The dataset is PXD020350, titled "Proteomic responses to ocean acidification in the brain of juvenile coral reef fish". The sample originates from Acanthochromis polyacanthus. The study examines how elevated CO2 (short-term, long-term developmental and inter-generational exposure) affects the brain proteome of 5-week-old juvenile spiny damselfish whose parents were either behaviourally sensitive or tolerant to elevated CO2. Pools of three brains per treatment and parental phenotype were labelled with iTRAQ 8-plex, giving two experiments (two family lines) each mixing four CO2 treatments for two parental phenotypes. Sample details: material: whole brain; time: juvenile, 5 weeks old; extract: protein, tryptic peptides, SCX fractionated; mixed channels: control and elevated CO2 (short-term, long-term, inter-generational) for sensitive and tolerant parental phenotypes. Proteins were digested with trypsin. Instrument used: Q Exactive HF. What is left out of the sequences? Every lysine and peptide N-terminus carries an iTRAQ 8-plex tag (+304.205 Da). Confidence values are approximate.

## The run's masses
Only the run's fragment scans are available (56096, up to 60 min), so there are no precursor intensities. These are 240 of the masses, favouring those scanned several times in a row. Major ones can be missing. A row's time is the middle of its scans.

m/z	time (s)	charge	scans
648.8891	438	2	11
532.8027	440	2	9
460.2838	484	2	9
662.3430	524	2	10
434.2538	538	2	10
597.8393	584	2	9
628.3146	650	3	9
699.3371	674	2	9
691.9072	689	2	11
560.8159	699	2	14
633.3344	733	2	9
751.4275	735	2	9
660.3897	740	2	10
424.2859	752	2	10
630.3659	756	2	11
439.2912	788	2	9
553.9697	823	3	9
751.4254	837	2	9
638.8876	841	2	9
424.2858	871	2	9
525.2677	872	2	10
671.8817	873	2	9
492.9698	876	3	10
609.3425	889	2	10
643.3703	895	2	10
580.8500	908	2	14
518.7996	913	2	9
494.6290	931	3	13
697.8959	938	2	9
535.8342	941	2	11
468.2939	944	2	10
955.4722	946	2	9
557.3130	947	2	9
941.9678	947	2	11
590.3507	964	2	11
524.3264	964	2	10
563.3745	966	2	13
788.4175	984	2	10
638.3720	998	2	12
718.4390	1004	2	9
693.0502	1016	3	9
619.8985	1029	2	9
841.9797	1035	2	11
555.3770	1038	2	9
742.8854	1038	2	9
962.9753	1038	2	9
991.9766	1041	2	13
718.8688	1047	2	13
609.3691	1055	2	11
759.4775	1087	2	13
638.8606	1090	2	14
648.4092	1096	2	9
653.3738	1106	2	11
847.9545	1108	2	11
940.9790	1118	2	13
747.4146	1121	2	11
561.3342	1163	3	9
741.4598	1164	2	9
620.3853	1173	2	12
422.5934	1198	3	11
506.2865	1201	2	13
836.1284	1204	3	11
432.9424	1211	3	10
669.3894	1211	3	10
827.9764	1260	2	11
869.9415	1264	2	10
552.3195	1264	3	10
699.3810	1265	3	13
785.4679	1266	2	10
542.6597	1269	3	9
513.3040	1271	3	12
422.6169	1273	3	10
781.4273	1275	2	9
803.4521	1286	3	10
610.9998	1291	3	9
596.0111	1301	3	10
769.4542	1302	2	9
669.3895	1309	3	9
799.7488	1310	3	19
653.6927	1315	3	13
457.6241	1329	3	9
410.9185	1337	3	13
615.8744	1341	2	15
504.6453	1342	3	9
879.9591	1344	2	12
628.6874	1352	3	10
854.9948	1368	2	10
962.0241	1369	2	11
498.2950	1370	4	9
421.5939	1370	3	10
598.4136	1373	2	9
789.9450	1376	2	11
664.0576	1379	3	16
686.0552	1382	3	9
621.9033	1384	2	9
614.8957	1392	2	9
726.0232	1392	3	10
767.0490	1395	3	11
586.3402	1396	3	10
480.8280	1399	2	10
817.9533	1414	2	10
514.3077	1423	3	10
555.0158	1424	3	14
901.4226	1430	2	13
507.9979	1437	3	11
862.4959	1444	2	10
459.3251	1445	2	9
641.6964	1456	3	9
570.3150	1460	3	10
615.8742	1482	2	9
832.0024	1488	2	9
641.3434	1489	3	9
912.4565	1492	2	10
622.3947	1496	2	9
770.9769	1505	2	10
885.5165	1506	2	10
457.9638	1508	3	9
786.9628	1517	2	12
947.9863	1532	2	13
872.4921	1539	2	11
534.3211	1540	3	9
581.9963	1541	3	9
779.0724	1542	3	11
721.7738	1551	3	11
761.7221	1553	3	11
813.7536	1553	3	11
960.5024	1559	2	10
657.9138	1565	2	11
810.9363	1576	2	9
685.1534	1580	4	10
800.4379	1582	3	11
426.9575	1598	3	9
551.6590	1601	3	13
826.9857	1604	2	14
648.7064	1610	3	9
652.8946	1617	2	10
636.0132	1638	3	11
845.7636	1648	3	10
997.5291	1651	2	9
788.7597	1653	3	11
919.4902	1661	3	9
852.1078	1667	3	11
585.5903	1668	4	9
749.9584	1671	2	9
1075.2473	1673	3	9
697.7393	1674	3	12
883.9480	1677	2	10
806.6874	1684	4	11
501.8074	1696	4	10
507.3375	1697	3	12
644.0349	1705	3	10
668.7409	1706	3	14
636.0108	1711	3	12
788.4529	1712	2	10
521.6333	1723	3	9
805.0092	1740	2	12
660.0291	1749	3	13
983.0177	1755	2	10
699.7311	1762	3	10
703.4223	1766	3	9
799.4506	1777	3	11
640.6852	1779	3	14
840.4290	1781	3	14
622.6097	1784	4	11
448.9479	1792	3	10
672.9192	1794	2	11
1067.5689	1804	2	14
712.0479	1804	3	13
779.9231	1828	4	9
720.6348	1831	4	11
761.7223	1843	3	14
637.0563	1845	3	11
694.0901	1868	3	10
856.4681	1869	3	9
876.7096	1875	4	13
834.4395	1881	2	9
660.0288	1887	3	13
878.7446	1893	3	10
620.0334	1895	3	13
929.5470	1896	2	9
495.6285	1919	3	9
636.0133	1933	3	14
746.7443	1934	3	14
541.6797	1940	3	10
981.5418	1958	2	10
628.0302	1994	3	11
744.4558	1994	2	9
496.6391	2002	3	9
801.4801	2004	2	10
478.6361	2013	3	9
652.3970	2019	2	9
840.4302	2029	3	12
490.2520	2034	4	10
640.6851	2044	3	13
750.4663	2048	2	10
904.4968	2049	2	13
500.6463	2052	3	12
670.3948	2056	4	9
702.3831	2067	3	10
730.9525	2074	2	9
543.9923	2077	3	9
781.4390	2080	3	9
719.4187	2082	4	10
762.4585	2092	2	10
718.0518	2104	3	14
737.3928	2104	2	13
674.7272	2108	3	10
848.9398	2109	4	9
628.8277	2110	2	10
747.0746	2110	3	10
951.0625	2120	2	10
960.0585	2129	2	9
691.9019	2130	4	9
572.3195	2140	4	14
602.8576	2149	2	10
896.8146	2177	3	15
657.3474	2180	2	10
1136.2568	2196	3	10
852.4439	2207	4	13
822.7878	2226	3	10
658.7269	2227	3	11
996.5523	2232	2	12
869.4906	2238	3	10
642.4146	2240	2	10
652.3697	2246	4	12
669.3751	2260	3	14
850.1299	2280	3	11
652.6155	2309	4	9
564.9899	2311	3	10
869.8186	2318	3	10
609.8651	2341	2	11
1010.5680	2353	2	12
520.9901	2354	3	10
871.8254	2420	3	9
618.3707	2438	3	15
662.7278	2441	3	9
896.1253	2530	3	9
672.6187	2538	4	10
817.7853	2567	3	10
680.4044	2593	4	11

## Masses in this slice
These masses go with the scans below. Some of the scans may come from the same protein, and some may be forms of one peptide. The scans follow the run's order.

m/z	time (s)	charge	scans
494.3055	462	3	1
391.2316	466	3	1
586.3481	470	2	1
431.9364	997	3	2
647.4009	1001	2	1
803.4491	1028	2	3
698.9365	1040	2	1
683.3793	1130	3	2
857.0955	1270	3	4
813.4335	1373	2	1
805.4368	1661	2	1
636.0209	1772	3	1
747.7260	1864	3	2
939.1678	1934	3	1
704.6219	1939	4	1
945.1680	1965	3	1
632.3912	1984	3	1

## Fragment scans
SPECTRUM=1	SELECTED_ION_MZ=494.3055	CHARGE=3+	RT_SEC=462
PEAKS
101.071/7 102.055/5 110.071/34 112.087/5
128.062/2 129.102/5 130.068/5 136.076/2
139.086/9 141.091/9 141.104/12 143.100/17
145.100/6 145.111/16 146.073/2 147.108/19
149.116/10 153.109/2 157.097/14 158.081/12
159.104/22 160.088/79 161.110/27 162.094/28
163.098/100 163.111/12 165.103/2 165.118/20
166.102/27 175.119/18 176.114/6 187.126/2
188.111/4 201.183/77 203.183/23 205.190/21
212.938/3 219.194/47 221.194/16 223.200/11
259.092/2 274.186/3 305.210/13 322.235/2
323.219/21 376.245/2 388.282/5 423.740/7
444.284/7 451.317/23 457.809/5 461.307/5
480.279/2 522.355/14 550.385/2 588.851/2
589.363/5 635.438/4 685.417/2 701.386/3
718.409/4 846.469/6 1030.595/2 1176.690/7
Fragment assignments: 101.071 imm(Q) | 102.055 imm(E) | 112.087 imm(R-NH3) | 305.210 tag ion | 423.740 b4(2+) | 451.317 y1 | 461.307 b1 | 480.279 b5(2+) | 522.355 y2 | 589.363 b2 | 635.438 y3 | 701.386 b3-NH3 | 718.409 b3 | 846.469 b4 | 1030.595 b6
Sequence: RQEQIAK (confidence 90%)
Protein: 40S ribosomal protein S6 (A0A3Q1FIS6)

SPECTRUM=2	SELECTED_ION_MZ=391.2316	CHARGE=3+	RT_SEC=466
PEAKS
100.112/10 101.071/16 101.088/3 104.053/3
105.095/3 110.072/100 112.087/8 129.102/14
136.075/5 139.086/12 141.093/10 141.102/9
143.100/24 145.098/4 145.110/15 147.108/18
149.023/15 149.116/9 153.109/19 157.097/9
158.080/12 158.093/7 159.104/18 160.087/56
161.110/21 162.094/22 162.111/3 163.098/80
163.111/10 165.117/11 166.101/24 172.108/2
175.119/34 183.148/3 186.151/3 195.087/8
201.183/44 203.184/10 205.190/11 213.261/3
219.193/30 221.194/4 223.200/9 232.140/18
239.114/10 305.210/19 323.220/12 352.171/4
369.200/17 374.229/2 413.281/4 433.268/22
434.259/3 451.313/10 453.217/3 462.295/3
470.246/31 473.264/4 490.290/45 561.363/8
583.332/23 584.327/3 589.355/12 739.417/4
Fragment assignments: 101.071 imm(Q) | 110.072 imm(H) | 112.087 imm(R-NH3) | 158.093 y1-NH3 | 175.119 y1 | 232.140 y2 | 305.210 tag ion | 352.171 y3-NH3 | 369.200 y3 | 433.268 b1 | 453.217 y4-NH3 | 462.295 a2 | 470.246 y4 | 473.264 b2-NH3 | 490.290 b2 | 561.363 a3 | 583.332 y5 | 589.355 b3 | 739.417 y7
Sequence: QGVLTHGR (confidence 99%)
Protein: 40S ribosomal protein S6 (A0A3Q1FIS6)

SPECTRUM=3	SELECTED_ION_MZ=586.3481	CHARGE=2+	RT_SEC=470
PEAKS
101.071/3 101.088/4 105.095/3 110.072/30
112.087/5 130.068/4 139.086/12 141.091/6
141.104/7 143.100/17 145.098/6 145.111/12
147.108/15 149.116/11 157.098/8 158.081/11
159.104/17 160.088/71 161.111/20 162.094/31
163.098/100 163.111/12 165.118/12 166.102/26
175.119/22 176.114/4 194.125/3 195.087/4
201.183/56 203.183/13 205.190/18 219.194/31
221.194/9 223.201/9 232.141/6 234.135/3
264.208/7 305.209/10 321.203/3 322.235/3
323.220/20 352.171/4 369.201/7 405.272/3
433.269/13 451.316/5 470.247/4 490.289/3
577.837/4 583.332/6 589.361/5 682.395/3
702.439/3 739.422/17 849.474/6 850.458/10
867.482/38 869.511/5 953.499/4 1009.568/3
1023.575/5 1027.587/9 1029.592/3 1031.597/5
The same neutral mass as scan 2, at another charge and at about the same time. Recurring here: scan 2's b2, b3, y1, y2, y3, y4, y5 and y7.
Fragment assignments: 101.071 imm(Q) | 110.072 imm(H) | 112.087 imm(R-NH3) | 175.119 y1 | 232.141 y2 | 352.171 y3-NH3 | 369.201 y3 | 405.272 a1 | 433.269 b1 | 470.247 y4 | 490.289 b2 | 577.837 precursor-NH3(2+) | 583.332 y5 | 589.361 b3 | 682.395 y6 | 702.439 b4 | 739.422 y7
Sequence: QGVLTHGR (confidence 99%)
Protein: 40S ribosomal protein S6 (A0A3Q1FIS6)

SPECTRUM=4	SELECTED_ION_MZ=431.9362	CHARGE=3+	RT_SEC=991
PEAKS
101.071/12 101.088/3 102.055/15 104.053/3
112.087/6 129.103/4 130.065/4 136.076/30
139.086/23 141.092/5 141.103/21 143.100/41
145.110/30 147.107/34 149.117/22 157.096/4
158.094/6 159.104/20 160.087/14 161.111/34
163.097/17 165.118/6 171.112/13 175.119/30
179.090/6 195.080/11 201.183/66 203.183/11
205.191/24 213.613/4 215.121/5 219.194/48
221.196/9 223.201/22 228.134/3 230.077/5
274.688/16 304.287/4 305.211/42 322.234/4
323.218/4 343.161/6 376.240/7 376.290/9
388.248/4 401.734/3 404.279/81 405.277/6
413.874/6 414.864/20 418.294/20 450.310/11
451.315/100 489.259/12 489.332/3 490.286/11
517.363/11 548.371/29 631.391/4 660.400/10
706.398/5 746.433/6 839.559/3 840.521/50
Fragment assignments: 228.134 internal LGG | 230.077 internal GGD | 274.688 y2(2+) | 305.211 tag ion | 343.161 internal LGGD | 404.279 b1 | 451.315 y1 | 517.363 b2 | 548.371 y2 | 746.433 b5
Sequence: VLGGDPK (confidence 90%)
Protein: WD repeat domain 1 (A0A3Q1GQZ3)

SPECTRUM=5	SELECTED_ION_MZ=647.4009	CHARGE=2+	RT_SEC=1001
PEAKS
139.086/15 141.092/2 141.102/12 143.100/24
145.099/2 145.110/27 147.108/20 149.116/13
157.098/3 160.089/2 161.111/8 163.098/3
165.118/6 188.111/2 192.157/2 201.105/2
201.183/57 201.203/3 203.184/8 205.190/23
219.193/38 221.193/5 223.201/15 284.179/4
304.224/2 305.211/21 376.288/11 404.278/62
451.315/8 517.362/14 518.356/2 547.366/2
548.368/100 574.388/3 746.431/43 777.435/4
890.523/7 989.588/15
Same neutral mass as scan 4, at another charge and at about the same time. The peaks in common include scan 4's b1, b2, b5, y1 and y2.
Fragment assignments: 305.211 tag ion | 376.288 a1 | 404.278 b1 | 451.315 y1 | 517.362 b2 | 548.368 y2 | 574.388 b3 | 746.431 b5 | 777.435 y5 | 890.523 y6
Sequence: VLGGDPK (confidence 99%)
Protein: WD repeat domain 1 (A0A3Q1GQZ3)

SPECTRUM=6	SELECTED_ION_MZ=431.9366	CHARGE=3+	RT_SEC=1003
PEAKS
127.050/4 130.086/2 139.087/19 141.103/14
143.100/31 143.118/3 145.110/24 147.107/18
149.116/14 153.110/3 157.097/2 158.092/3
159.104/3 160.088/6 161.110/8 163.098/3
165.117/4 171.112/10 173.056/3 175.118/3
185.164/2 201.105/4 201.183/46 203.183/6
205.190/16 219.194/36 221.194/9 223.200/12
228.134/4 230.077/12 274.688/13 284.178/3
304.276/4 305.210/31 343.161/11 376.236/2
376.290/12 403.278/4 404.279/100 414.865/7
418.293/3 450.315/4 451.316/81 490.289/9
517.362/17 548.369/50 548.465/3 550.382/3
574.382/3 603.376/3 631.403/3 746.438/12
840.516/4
The same neutral mass as scan 5, at another charge and at about the same time. Recurring here: that scan's b1, b2, b3, b5, y1 and y2.
Fragment assignments: 143.118 internal LG-CO | 171.112 internal LG | 173.056 internal GD | 228.134 internal LGG | 230.077 internal GGD | 274.688 y2(2+) | 305.210 tag ion | 343.161 internal LGGD | 404.279 b1 | 451.316 y1 | 517.362 b2 | 548.369 y2 | 574.382 b3 | 631.403 b4 | 746.438 b5
Sequence: VLGGDPK (confidence 99%)
Protein: WD repeat domain 1 (A0A3Q1GQZ3)

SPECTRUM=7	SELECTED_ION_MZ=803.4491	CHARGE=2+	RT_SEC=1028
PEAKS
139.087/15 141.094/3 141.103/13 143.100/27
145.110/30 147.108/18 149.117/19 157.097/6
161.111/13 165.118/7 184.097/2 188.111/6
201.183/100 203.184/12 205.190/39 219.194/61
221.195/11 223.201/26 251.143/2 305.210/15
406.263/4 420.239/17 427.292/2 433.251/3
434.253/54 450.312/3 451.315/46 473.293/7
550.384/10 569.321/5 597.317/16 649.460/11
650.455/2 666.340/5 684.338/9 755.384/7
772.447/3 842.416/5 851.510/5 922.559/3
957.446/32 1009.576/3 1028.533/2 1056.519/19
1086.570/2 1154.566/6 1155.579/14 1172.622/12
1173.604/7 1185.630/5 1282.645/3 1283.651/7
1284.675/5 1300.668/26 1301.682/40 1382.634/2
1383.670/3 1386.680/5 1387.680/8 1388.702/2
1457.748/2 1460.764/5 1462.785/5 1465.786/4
Fragment assignments: 305.210 tag ion | 406.263 a1 | 434.253 b1 | 451.315 y1 | 550.384 y2 | 569.321 a2 | 597.317 b2 | 649.460 y3 | 666.340 b3-H2O | 755.384 b4 | 842.416 b5 | 851.510 y5 | 922.559 y6 | 957.446 b6 | 1009.576 y7 | 1056.519 b7 | 1155.579 b8
Sequence: EYSASDVVK (confidence 99%)
Protein: WD repeat domain 1 (A0A3Q1GQZ3)

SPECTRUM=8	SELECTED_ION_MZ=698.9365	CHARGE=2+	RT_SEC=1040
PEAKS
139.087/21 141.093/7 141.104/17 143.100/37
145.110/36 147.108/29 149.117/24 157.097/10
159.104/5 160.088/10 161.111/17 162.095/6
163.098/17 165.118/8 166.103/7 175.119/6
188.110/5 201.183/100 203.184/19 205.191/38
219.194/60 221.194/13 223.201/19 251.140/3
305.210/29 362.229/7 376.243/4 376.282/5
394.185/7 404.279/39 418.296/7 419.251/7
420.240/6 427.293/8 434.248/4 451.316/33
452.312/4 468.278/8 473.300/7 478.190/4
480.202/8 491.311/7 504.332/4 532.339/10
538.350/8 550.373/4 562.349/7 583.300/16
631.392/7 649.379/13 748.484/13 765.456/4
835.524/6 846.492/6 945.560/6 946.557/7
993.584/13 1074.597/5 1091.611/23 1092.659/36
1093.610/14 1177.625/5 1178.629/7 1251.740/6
Fragment assignments: 305.210 tag ion | 376.282 a1 | 404.279 b1 | 451.316 y1 | 473.300 b2-H2O | 491.311 b2 | 538.350 y2 | 562.349 b3 | 649.379 b4 | 748.484 y4 | 835.524 y5 | 946.557 b7 | 993.584 y7
Sequence: VSASPLSK (confidence 99%)
Protein: Thioredoxin-related transmembrane protein 2b (A0A3Q1GVK5)

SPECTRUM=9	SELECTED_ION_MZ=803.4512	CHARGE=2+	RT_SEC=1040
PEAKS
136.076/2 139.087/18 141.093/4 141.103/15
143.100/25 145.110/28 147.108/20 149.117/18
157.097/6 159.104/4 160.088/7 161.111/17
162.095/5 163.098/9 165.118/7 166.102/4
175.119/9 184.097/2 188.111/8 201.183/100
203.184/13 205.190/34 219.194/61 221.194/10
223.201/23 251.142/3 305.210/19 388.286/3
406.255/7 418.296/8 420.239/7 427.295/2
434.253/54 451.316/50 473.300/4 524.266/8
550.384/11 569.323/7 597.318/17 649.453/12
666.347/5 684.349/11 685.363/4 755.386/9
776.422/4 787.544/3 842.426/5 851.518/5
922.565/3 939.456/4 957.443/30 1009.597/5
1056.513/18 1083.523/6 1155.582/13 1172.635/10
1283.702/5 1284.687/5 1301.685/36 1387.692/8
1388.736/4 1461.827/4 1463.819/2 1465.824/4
Same precursor as scan 7 and at about the same time. Shared peaks include that scan's b5, b6, b7, b8, y1, y2, y3 and y5.
Fragment assignments: 136.076 imm(Y) | 305.210 tag ion | 406.255 a1 | 434.253 b1 | 451.316 y1 | 550.384 y2 | 569.323 a2 | 597.318 b2 | 649.453 y3 | 666.347 b3-H2O | 684.349 b3 | 755.386 b4 | 842.426 b5 | 851.518 y5 | 957.443 b6 | 1056.513 b7 | 1155.582 b8 | 1172.635 y8
Sequence: EYSASDVVK (confidence 99%)
Protein: WD repeat domain 1 (A0A3Q1GQZ3)

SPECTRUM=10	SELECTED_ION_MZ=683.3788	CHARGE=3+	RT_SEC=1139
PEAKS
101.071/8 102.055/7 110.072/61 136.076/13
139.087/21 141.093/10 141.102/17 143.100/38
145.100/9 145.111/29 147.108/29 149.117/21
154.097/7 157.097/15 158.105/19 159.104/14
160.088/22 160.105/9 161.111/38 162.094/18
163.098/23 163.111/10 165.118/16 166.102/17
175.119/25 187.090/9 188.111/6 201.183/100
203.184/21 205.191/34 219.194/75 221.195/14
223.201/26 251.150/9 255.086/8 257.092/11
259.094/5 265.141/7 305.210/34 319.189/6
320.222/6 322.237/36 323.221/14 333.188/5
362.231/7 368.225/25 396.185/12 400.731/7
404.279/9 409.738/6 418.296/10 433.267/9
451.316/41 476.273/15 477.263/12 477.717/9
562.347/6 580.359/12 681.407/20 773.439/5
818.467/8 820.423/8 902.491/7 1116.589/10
Fragment assignments: none made
Sequence: unknown

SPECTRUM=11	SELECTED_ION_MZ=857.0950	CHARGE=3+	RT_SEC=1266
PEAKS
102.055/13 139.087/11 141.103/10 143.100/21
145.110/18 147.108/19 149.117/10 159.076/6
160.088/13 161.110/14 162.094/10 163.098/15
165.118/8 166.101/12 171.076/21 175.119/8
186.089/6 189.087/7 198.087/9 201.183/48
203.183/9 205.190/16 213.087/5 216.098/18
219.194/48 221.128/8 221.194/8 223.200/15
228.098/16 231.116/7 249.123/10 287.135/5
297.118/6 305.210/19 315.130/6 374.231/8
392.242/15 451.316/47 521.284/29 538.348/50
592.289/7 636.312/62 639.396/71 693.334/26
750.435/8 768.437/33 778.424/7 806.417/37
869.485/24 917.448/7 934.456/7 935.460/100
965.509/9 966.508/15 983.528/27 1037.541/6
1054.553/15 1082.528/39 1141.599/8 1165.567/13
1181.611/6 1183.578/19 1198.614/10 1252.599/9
Fragment assignments: none made
Sequence: no confident match
Seems to contain ions of: SENGLEFTSTGSANTETSK, charge 3, m/z 856.76; its peaks: 451.316 y1 | 521.284 b2 | 538.348 y2 | 639.396 y3 | 768.437 y4 | 869.485 y5 | 983.528 y6 | 1141.599 y8 | 1198.614 y9

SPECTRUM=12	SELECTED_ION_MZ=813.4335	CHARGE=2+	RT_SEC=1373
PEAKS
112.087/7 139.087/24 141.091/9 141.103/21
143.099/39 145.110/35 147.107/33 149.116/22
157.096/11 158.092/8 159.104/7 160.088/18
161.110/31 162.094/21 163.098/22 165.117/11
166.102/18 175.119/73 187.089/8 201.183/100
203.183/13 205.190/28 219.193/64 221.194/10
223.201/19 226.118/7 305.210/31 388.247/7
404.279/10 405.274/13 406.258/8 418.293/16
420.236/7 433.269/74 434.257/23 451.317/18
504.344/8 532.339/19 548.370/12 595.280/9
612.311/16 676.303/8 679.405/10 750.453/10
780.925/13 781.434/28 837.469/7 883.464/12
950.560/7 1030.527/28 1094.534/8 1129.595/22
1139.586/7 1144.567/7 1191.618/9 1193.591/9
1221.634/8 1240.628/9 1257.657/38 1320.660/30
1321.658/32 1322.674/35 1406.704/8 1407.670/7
Fragment assignments: 112.087 imm(R-NH3) | 158.092 y1-NH3 | 175.119 y1 | 305.210 tag ion | 405.274 a1 | 433.269 b1 | 504.344 a2 | 532.339 b2 | 612.311 y5-CH4SO | 676.303 y5 | 679.405 b3 | 750.453 b4 | 781.434 precursor-CH4SO(2+) | 837.469 b5 | 883.464 y8-CH4SO | 950.560 b6 | 1030.527 y9-CH4SO | 1094.534 y9 | 1129.595 y10-CH4SO | 1193.591 y10
Sequence: QVFASLPQM(ox)ER (confidence 99%)
Protein: WD repeat domain 1 (A0A3Q1GQZ3)

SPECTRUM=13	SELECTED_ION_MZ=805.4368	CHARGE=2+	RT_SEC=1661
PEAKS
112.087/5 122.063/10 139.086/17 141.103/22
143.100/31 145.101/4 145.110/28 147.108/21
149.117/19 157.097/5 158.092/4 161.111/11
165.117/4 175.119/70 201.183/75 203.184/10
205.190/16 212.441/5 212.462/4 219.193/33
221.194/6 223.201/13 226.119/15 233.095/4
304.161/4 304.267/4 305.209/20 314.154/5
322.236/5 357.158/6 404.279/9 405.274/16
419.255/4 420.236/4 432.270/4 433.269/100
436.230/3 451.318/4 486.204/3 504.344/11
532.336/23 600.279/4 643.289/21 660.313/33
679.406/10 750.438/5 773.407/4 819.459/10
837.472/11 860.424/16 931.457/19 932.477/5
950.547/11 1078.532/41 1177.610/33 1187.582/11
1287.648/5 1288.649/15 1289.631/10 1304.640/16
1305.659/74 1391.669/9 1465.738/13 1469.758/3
Relative to scan 12, this peptide measures about 15.99 Da lighter. Shared peaks include scan 12's b1, b2, b3, b4, b5, b6 and y1. Moved by the same mass: that scan's y5 to 660.313, y9 to 1078.532, y10 to 1177.610.
Fragment assignments: 112.087 imm(R-NH3) | 158.092 y1-NH3 | 175.119 y1 | 226.119 internal PQ | 304.161 y2 | 305.209 tag ion | 357.158 internal PQM | 405.274 a1 | 433.269 b1 | 504.344 a2 | 532.336 b2 | 643.289 y5-NH3 | 660.313 y5 | 679.406 b3 | 750.438 b4 | 773.407 y6 | 819.459 b5-H2O | 837.472 b5 | 860.424 y7 | 931.457 y8 | 950.547 b6 | 1078.532 y9 | 1177.610 y10
Sequence: QVFASLPQMER (confidence 99%)
Protein: WD repeat domain 1 (A0A3Q1GQZ3)

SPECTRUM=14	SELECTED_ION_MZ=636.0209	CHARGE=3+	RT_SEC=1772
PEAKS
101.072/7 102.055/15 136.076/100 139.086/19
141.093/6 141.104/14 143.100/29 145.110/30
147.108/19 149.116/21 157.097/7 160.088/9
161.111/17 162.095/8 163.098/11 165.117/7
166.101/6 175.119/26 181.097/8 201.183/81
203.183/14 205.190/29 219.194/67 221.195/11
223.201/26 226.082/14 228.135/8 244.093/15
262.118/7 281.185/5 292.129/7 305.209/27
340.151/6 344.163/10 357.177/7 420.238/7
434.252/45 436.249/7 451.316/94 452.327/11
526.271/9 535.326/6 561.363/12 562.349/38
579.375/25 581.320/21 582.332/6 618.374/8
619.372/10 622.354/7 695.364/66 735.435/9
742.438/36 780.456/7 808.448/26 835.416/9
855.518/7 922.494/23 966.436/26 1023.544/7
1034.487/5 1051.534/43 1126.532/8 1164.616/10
Fragment assignments: 101.072 imm(Q) | 102.055 imm(E) | 136.076 imm(Y) | 226.082 internal NE-H2O | 228.135 internal NL | 244.093 internal NE | 262.118 internal FN | 292.129 internal YQ | 305.209 tag ion | 357.177 internal LNE | 434.252 b1 | 451.316 y1 | 561.363 y2-H2O | 562.349 y2-NH3 | 579.375 y2 | 581.320 b2 | 695.364 b3 | 742.438 y3 | 780.456 a4 | 808.448 b4 | 855.518 y4 | 922.494 b5 | 1023.544 a6 | 1051.534 b6 | 1164.616 b7
Sequence: EFNLNELYQK (confidence 99%)
Protein: Thioredoxin-related transmembrane protein 2b (A0A3Q1GVK5)

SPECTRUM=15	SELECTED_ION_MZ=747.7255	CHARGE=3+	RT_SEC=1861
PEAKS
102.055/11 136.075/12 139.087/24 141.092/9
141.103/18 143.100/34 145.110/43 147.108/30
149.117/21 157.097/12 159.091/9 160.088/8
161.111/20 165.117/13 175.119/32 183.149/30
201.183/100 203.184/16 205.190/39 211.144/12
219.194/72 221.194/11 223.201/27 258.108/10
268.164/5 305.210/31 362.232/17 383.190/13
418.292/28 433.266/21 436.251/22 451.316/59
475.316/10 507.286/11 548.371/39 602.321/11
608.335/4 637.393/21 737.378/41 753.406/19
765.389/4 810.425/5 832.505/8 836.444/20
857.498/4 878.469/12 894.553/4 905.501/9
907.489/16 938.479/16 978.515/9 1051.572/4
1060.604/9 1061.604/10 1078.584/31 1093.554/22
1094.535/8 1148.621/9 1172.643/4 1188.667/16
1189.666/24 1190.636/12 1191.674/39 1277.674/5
Fragment assignments: 102.055 imm(E) | 159.091 imm(W) | 258.108 internal AAD | 268.164 internal PLG | 305.210 tag ion | 383.190 internal DPLG | 436.251 b1 | 451.316 y1 | 507.286 b2 | 608.335 b3 | 637.393 y2 | 737.378 b4 | 836.444 b5 | 907.489 b6 | 938.479 y5 | 978.515 b7 | 1051.572 y6 | 1093.554 b8 | 1148.621 y7
Sequence: MATEVAADPLGDEWK (confidence 99%)
Protein: 40S ribosomal protein S6 (A0A3Q1FIS6)
Likely co-fragmented peptide: LSLLYPATTGR, charge 2, m/z 748.44; its peaks: 175.119 y1 | 602.321 y6 | 765.389 y7 | 878.469 y8 | 894.553 b5 | 1078.584 y10

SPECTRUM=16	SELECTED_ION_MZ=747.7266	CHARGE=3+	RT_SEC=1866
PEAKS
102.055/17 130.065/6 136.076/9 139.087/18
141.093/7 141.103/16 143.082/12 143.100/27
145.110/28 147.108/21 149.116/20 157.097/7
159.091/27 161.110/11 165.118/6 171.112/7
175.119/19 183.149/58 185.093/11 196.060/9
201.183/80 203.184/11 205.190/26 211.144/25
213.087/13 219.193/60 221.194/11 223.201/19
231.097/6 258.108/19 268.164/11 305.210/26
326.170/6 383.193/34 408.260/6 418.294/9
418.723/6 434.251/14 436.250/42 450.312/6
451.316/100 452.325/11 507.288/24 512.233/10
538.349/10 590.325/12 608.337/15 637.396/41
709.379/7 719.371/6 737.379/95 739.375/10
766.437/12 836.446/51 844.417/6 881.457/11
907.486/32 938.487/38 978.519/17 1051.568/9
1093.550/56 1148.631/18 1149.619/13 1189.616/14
Same precursor as scan 15 and at about the same time. Shared peaks include that scan's b6, b7, b8, y1, y2, y5, y6 and y7.
Fragment assignments: 102.055 imm(E) | 143.082 internal AA | 159.091 imm(W) | 171.112 internal VA | 183.149 internal PL-CO | 185.093 internal DP-CO | 211.144 internal PL | 213.087 internal DP | 231.097 internal TE | 258.108 internal AAD | 268.164 internal PLG | 305.210 tag ion | 326.170 internal DPL | 383.193 internal DPLG | 408.260 a1 | 436.250 b1 | 451.316 y1 | 507.288 b2 | 512.233 internal PLGDE | 590.325 b3-H2O | 608.337 b3 | 637.396 y2 | 709.379 a4 | 719.371 b4-H2O | 737.379 b4 | 766.437 y3 | 836.446 b5 | 881.457 y4 | 907.486 b6 | 938.487 y5 | 978.519 b7 | 1051.568 y6 | 1093.550 b8 | 1148.631 y7
Sequence: MATEVAADPLGDEWK (confidence 99%)
Protein: 40S ribosomal protein S6 (A0A3Q1FIS6)

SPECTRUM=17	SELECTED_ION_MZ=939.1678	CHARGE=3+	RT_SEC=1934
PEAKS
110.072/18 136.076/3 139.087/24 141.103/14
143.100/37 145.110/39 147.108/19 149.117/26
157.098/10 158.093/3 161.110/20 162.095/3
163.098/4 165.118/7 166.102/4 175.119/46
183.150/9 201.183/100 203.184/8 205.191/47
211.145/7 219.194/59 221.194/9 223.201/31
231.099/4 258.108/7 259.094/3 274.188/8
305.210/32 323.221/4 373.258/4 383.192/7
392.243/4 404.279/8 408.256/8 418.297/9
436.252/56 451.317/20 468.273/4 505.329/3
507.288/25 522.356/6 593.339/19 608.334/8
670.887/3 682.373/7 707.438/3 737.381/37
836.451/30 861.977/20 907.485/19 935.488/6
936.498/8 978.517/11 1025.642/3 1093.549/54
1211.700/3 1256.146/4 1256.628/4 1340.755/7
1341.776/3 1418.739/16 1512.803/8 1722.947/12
Against scan 16, the neutral mass is about 574.32 Da heavier. Recurring here: scan 16's b1, b2, b3, b4, b5, b6, b7 and b8. Shifted by that mass: scan 16's y1 to 1025.642 (y6 here), y2 to 1211.700 (y7 here), y3 to 1340.755 (y8 here), y5 to 1512.803 (y10 here), y7 to 1722.947 (y12 here).
Fragment assignments: 136.076 imm(Y) | 158.093 y1-NH3 | 175.119 y1 | 258.108 internal AAD | 274.188 y2 | 305.210 tag ion | 373.258 y3 | 383.192 internal DPLG | 408.256 a1 | 436.252 b1 | 507.288 b2 | 593.339 y5 | 608.334 b3 | 670.887 y8(2+) | 737.381 b4 | 836.451 b5 | 861.977 y12(2+) | 907.485 b6 | 978.517 b7 | 1025.642 y6 | 1093.549 b8 | 1211.700 y7 | 1340.755 y8 | 1512.803 y10 | 1722.947 y12
Sequence: MATEVAADPLGDEWKGYVVR (confidence 99%)
Protein: 40S ribosomal protein S6 (A0A3Q1FIS6)

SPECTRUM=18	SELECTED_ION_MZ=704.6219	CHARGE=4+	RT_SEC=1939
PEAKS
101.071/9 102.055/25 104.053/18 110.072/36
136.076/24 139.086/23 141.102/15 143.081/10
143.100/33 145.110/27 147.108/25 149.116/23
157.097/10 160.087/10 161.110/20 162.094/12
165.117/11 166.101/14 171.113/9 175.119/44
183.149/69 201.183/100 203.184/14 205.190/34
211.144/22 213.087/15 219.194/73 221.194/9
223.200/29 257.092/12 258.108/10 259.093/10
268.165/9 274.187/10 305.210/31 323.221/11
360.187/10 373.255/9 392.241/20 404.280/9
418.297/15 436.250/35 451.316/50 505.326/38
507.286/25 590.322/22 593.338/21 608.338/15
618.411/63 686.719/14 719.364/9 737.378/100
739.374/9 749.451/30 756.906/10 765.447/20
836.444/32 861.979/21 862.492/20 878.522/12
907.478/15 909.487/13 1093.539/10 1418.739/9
Same neutral mass as scan 17, in a different charge state and at about the same time. Recurring here: scan 17's b5, b6, b8, y1, y2, y3, y5 and y12(2+).
Fragment assignments: 102.055 imm(E) | 104.053 imm(M) | 136.076 imm(Y) | 175.119 y1 | 258.108 internal AAD | 268.165 internal PLG | 274.187 y2 | 305.210 tag ion | 373.255 y3 | 436.250 b1 | 507.286 b2 | 590.322 b3-H2O | 593.338 y5 | 608.338 b3 | 719.364 b4-H2O | 737.378 b4 | 756.906 y10(2+) | 836.444 b5 | 861.979 y12(2+) | 907.478 b6 | 1093.539 b8
Sequence: MATEVAADPLGDEWKGYVVR (confidence 90%)
Protein: 40S ribosomal protein S6 (A0A3Q1FIS6)

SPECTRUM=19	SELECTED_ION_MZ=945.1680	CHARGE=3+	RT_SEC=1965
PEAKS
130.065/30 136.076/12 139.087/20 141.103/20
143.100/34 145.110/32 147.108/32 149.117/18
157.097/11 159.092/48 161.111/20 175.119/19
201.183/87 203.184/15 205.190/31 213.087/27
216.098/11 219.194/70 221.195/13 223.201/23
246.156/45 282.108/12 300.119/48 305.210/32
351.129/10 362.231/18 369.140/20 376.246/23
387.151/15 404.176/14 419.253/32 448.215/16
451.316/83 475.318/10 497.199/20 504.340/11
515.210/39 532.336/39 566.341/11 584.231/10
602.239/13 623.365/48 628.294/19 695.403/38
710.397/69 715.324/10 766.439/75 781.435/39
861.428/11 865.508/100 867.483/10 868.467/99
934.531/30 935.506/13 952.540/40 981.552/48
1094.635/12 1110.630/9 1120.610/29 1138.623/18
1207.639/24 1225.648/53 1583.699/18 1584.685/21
Fragment assignments: 136.076 imm(Y) | 159.092 imm(W) | 213.087 internal PD | 216.098 internal SQ | 282.108 internal SPD-H2O | 300.119 internal SPD | 305.210 tag ion | 362.231 b1 | 387.151 internal SPDS | 419.253 b2 | 451.316 y1 | 504.340 a3 | 515.210 internal PDSSQ | 532.336 b3 | 566.341 y2 | 623.365 y3 | 628.294 internal PDSSQL | 695.403 b4 | 710.397 y4 | 766.439 b5 | 781.435 y5 | 865.508 b6 | 868.467 y6 | 934.531 b7-H2O | 952.540 b7 | 981.552 y7 | 1094.635 y8 | 1110.630 a8 | 1120.610 b8-H2O | 1138.623 b8 | 1207.639 b9-H2O | 1225.648 b9
Sequence: GGIYAVSWSPDSSQLISASGDK (confidence 99%)
Protein: WD repeat domain 1 (A0A3Q1GQZ3)

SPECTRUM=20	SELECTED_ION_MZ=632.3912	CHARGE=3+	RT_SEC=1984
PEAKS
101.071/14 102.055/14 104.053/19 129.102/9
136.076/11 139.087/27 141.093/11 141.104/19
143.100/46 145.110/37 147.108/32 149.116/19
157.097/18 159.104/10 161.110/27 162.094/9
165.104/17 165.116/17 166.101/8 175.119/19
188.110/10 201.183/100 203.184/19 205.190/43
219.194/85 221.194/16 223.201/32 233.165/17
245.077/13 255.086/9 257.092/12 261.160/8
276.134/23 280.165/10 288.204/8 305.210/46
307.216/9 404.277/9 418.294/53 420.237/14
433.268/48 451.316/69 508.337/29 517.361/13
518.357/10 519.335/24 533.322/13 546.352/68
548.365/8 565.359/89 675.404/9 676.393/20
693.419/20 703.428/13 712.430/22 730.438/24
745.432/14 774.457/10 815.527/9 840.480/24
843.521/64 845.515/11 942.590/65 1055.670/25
Fragment assignments: 101.071 imm(Q) | 305.210 tag ion | 433.268 b1 | 451.316 y1 | 508.337 y2 | 518.357 a2 | 546.352 b2 | 565.359 y3 | 675.404 y10(2+) | 676.393 y4-NH3 | 693.419 y4 | 712.430 b4-H2O | 730.438 b4 | 815.527 a5 | 840.480 y5 | 843.521 b5 | 942.590 b6 | 1055.670 b7
Sequence: QLPSLVLFQGGK (confidence 99%)
Protein: Thioredoxin-related transmembrane protein 2b (A0A3Q1GVK5)

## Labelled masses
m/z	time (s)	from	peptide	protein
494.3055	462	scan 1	RQEQIAK	40S ribosomal protein S6 (A0A3Q1FIS6)
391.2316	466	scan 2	QGVLTHGR	40S ribosomal protein S6 (A0A3Q1FIS6)
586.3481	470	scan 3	QGVLTHGR	40S ribosomal protein S6 (A0A3Q1FIS6)
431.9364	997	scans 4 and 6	VLGGDPK	WD repeat domain 1 (A0A3Q1GQZ3)
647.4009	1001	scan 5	VLGGDPK	WD repeat domain 1 (A0A3Q1GQZ3)
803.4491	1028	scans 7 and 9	EYSASDVVK	WD repeat domain 1 (A0A3Q1GQZ3)
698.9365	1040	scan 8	VSASPLSK	Thioredoxin-related transmembrane protein 2b (A0A3Q1GVK5)
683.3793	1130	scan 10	not assigned	-
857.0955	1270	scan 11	not assigned	-
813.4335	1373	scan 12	QVFASLPQM(ox)ER	WD repeat domain 1 (A0A3Q1GQZ3)
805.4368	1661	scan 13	QVFASLPQMER	WD repeat domain 1 (A0A3Q1GQZ3)
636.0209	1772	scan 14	EFNLNELYQK	Thioredoxin-related transmembrane protein 2b (A0A3Q1GVK5)
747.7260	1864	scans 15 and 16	MATEVAADPLGDEWK	40S ribosomal protein S6 (A0A3Q1FIS6)
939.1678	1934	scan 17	MATEVAADPLGDEWKGYVVR	40S ribosomal protein S6 (A0A3Q1FIS6)
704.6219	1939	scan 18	MATEVAADPLGDEWKGYVVR	40S ribosomal protein S6 (A0A3Q1FIS6)
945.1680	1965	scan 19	GGIYAVSWSPDSSQLISASGDK	WD repeat domain 1 (A0A3Q1GQZ3)
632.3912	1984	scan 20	QLPSLVLFQGGK	Thioredoxin-related transmembrane protein 2b (A0A3Q1GVK5)

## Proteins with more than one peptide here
- Scans 1, 2, 3, 15, 16, 17 and 18: 4 peptides of 40S ribosomal protein S6 (A0A3Q1FIS6). These scans cover residues 32-51, 65-72 and 224-230 of its 249 residues.
- Scans 4, 5, 6, 7, 9, 12, 13 and 19: 4 peptides of WD repeat domain 1 (A0A3Q1GQZ3). These scans cover residues 7-17, 22-28, 95-116 and 259-267 of its 468 residues.
- Scans 8, 14 and 20: 3 peptides of Thioredoxin-related transmembrane protein 2b (A0A3Q1GVK5). These scans cover residues 208-227 and 254-263 of its 307 residues.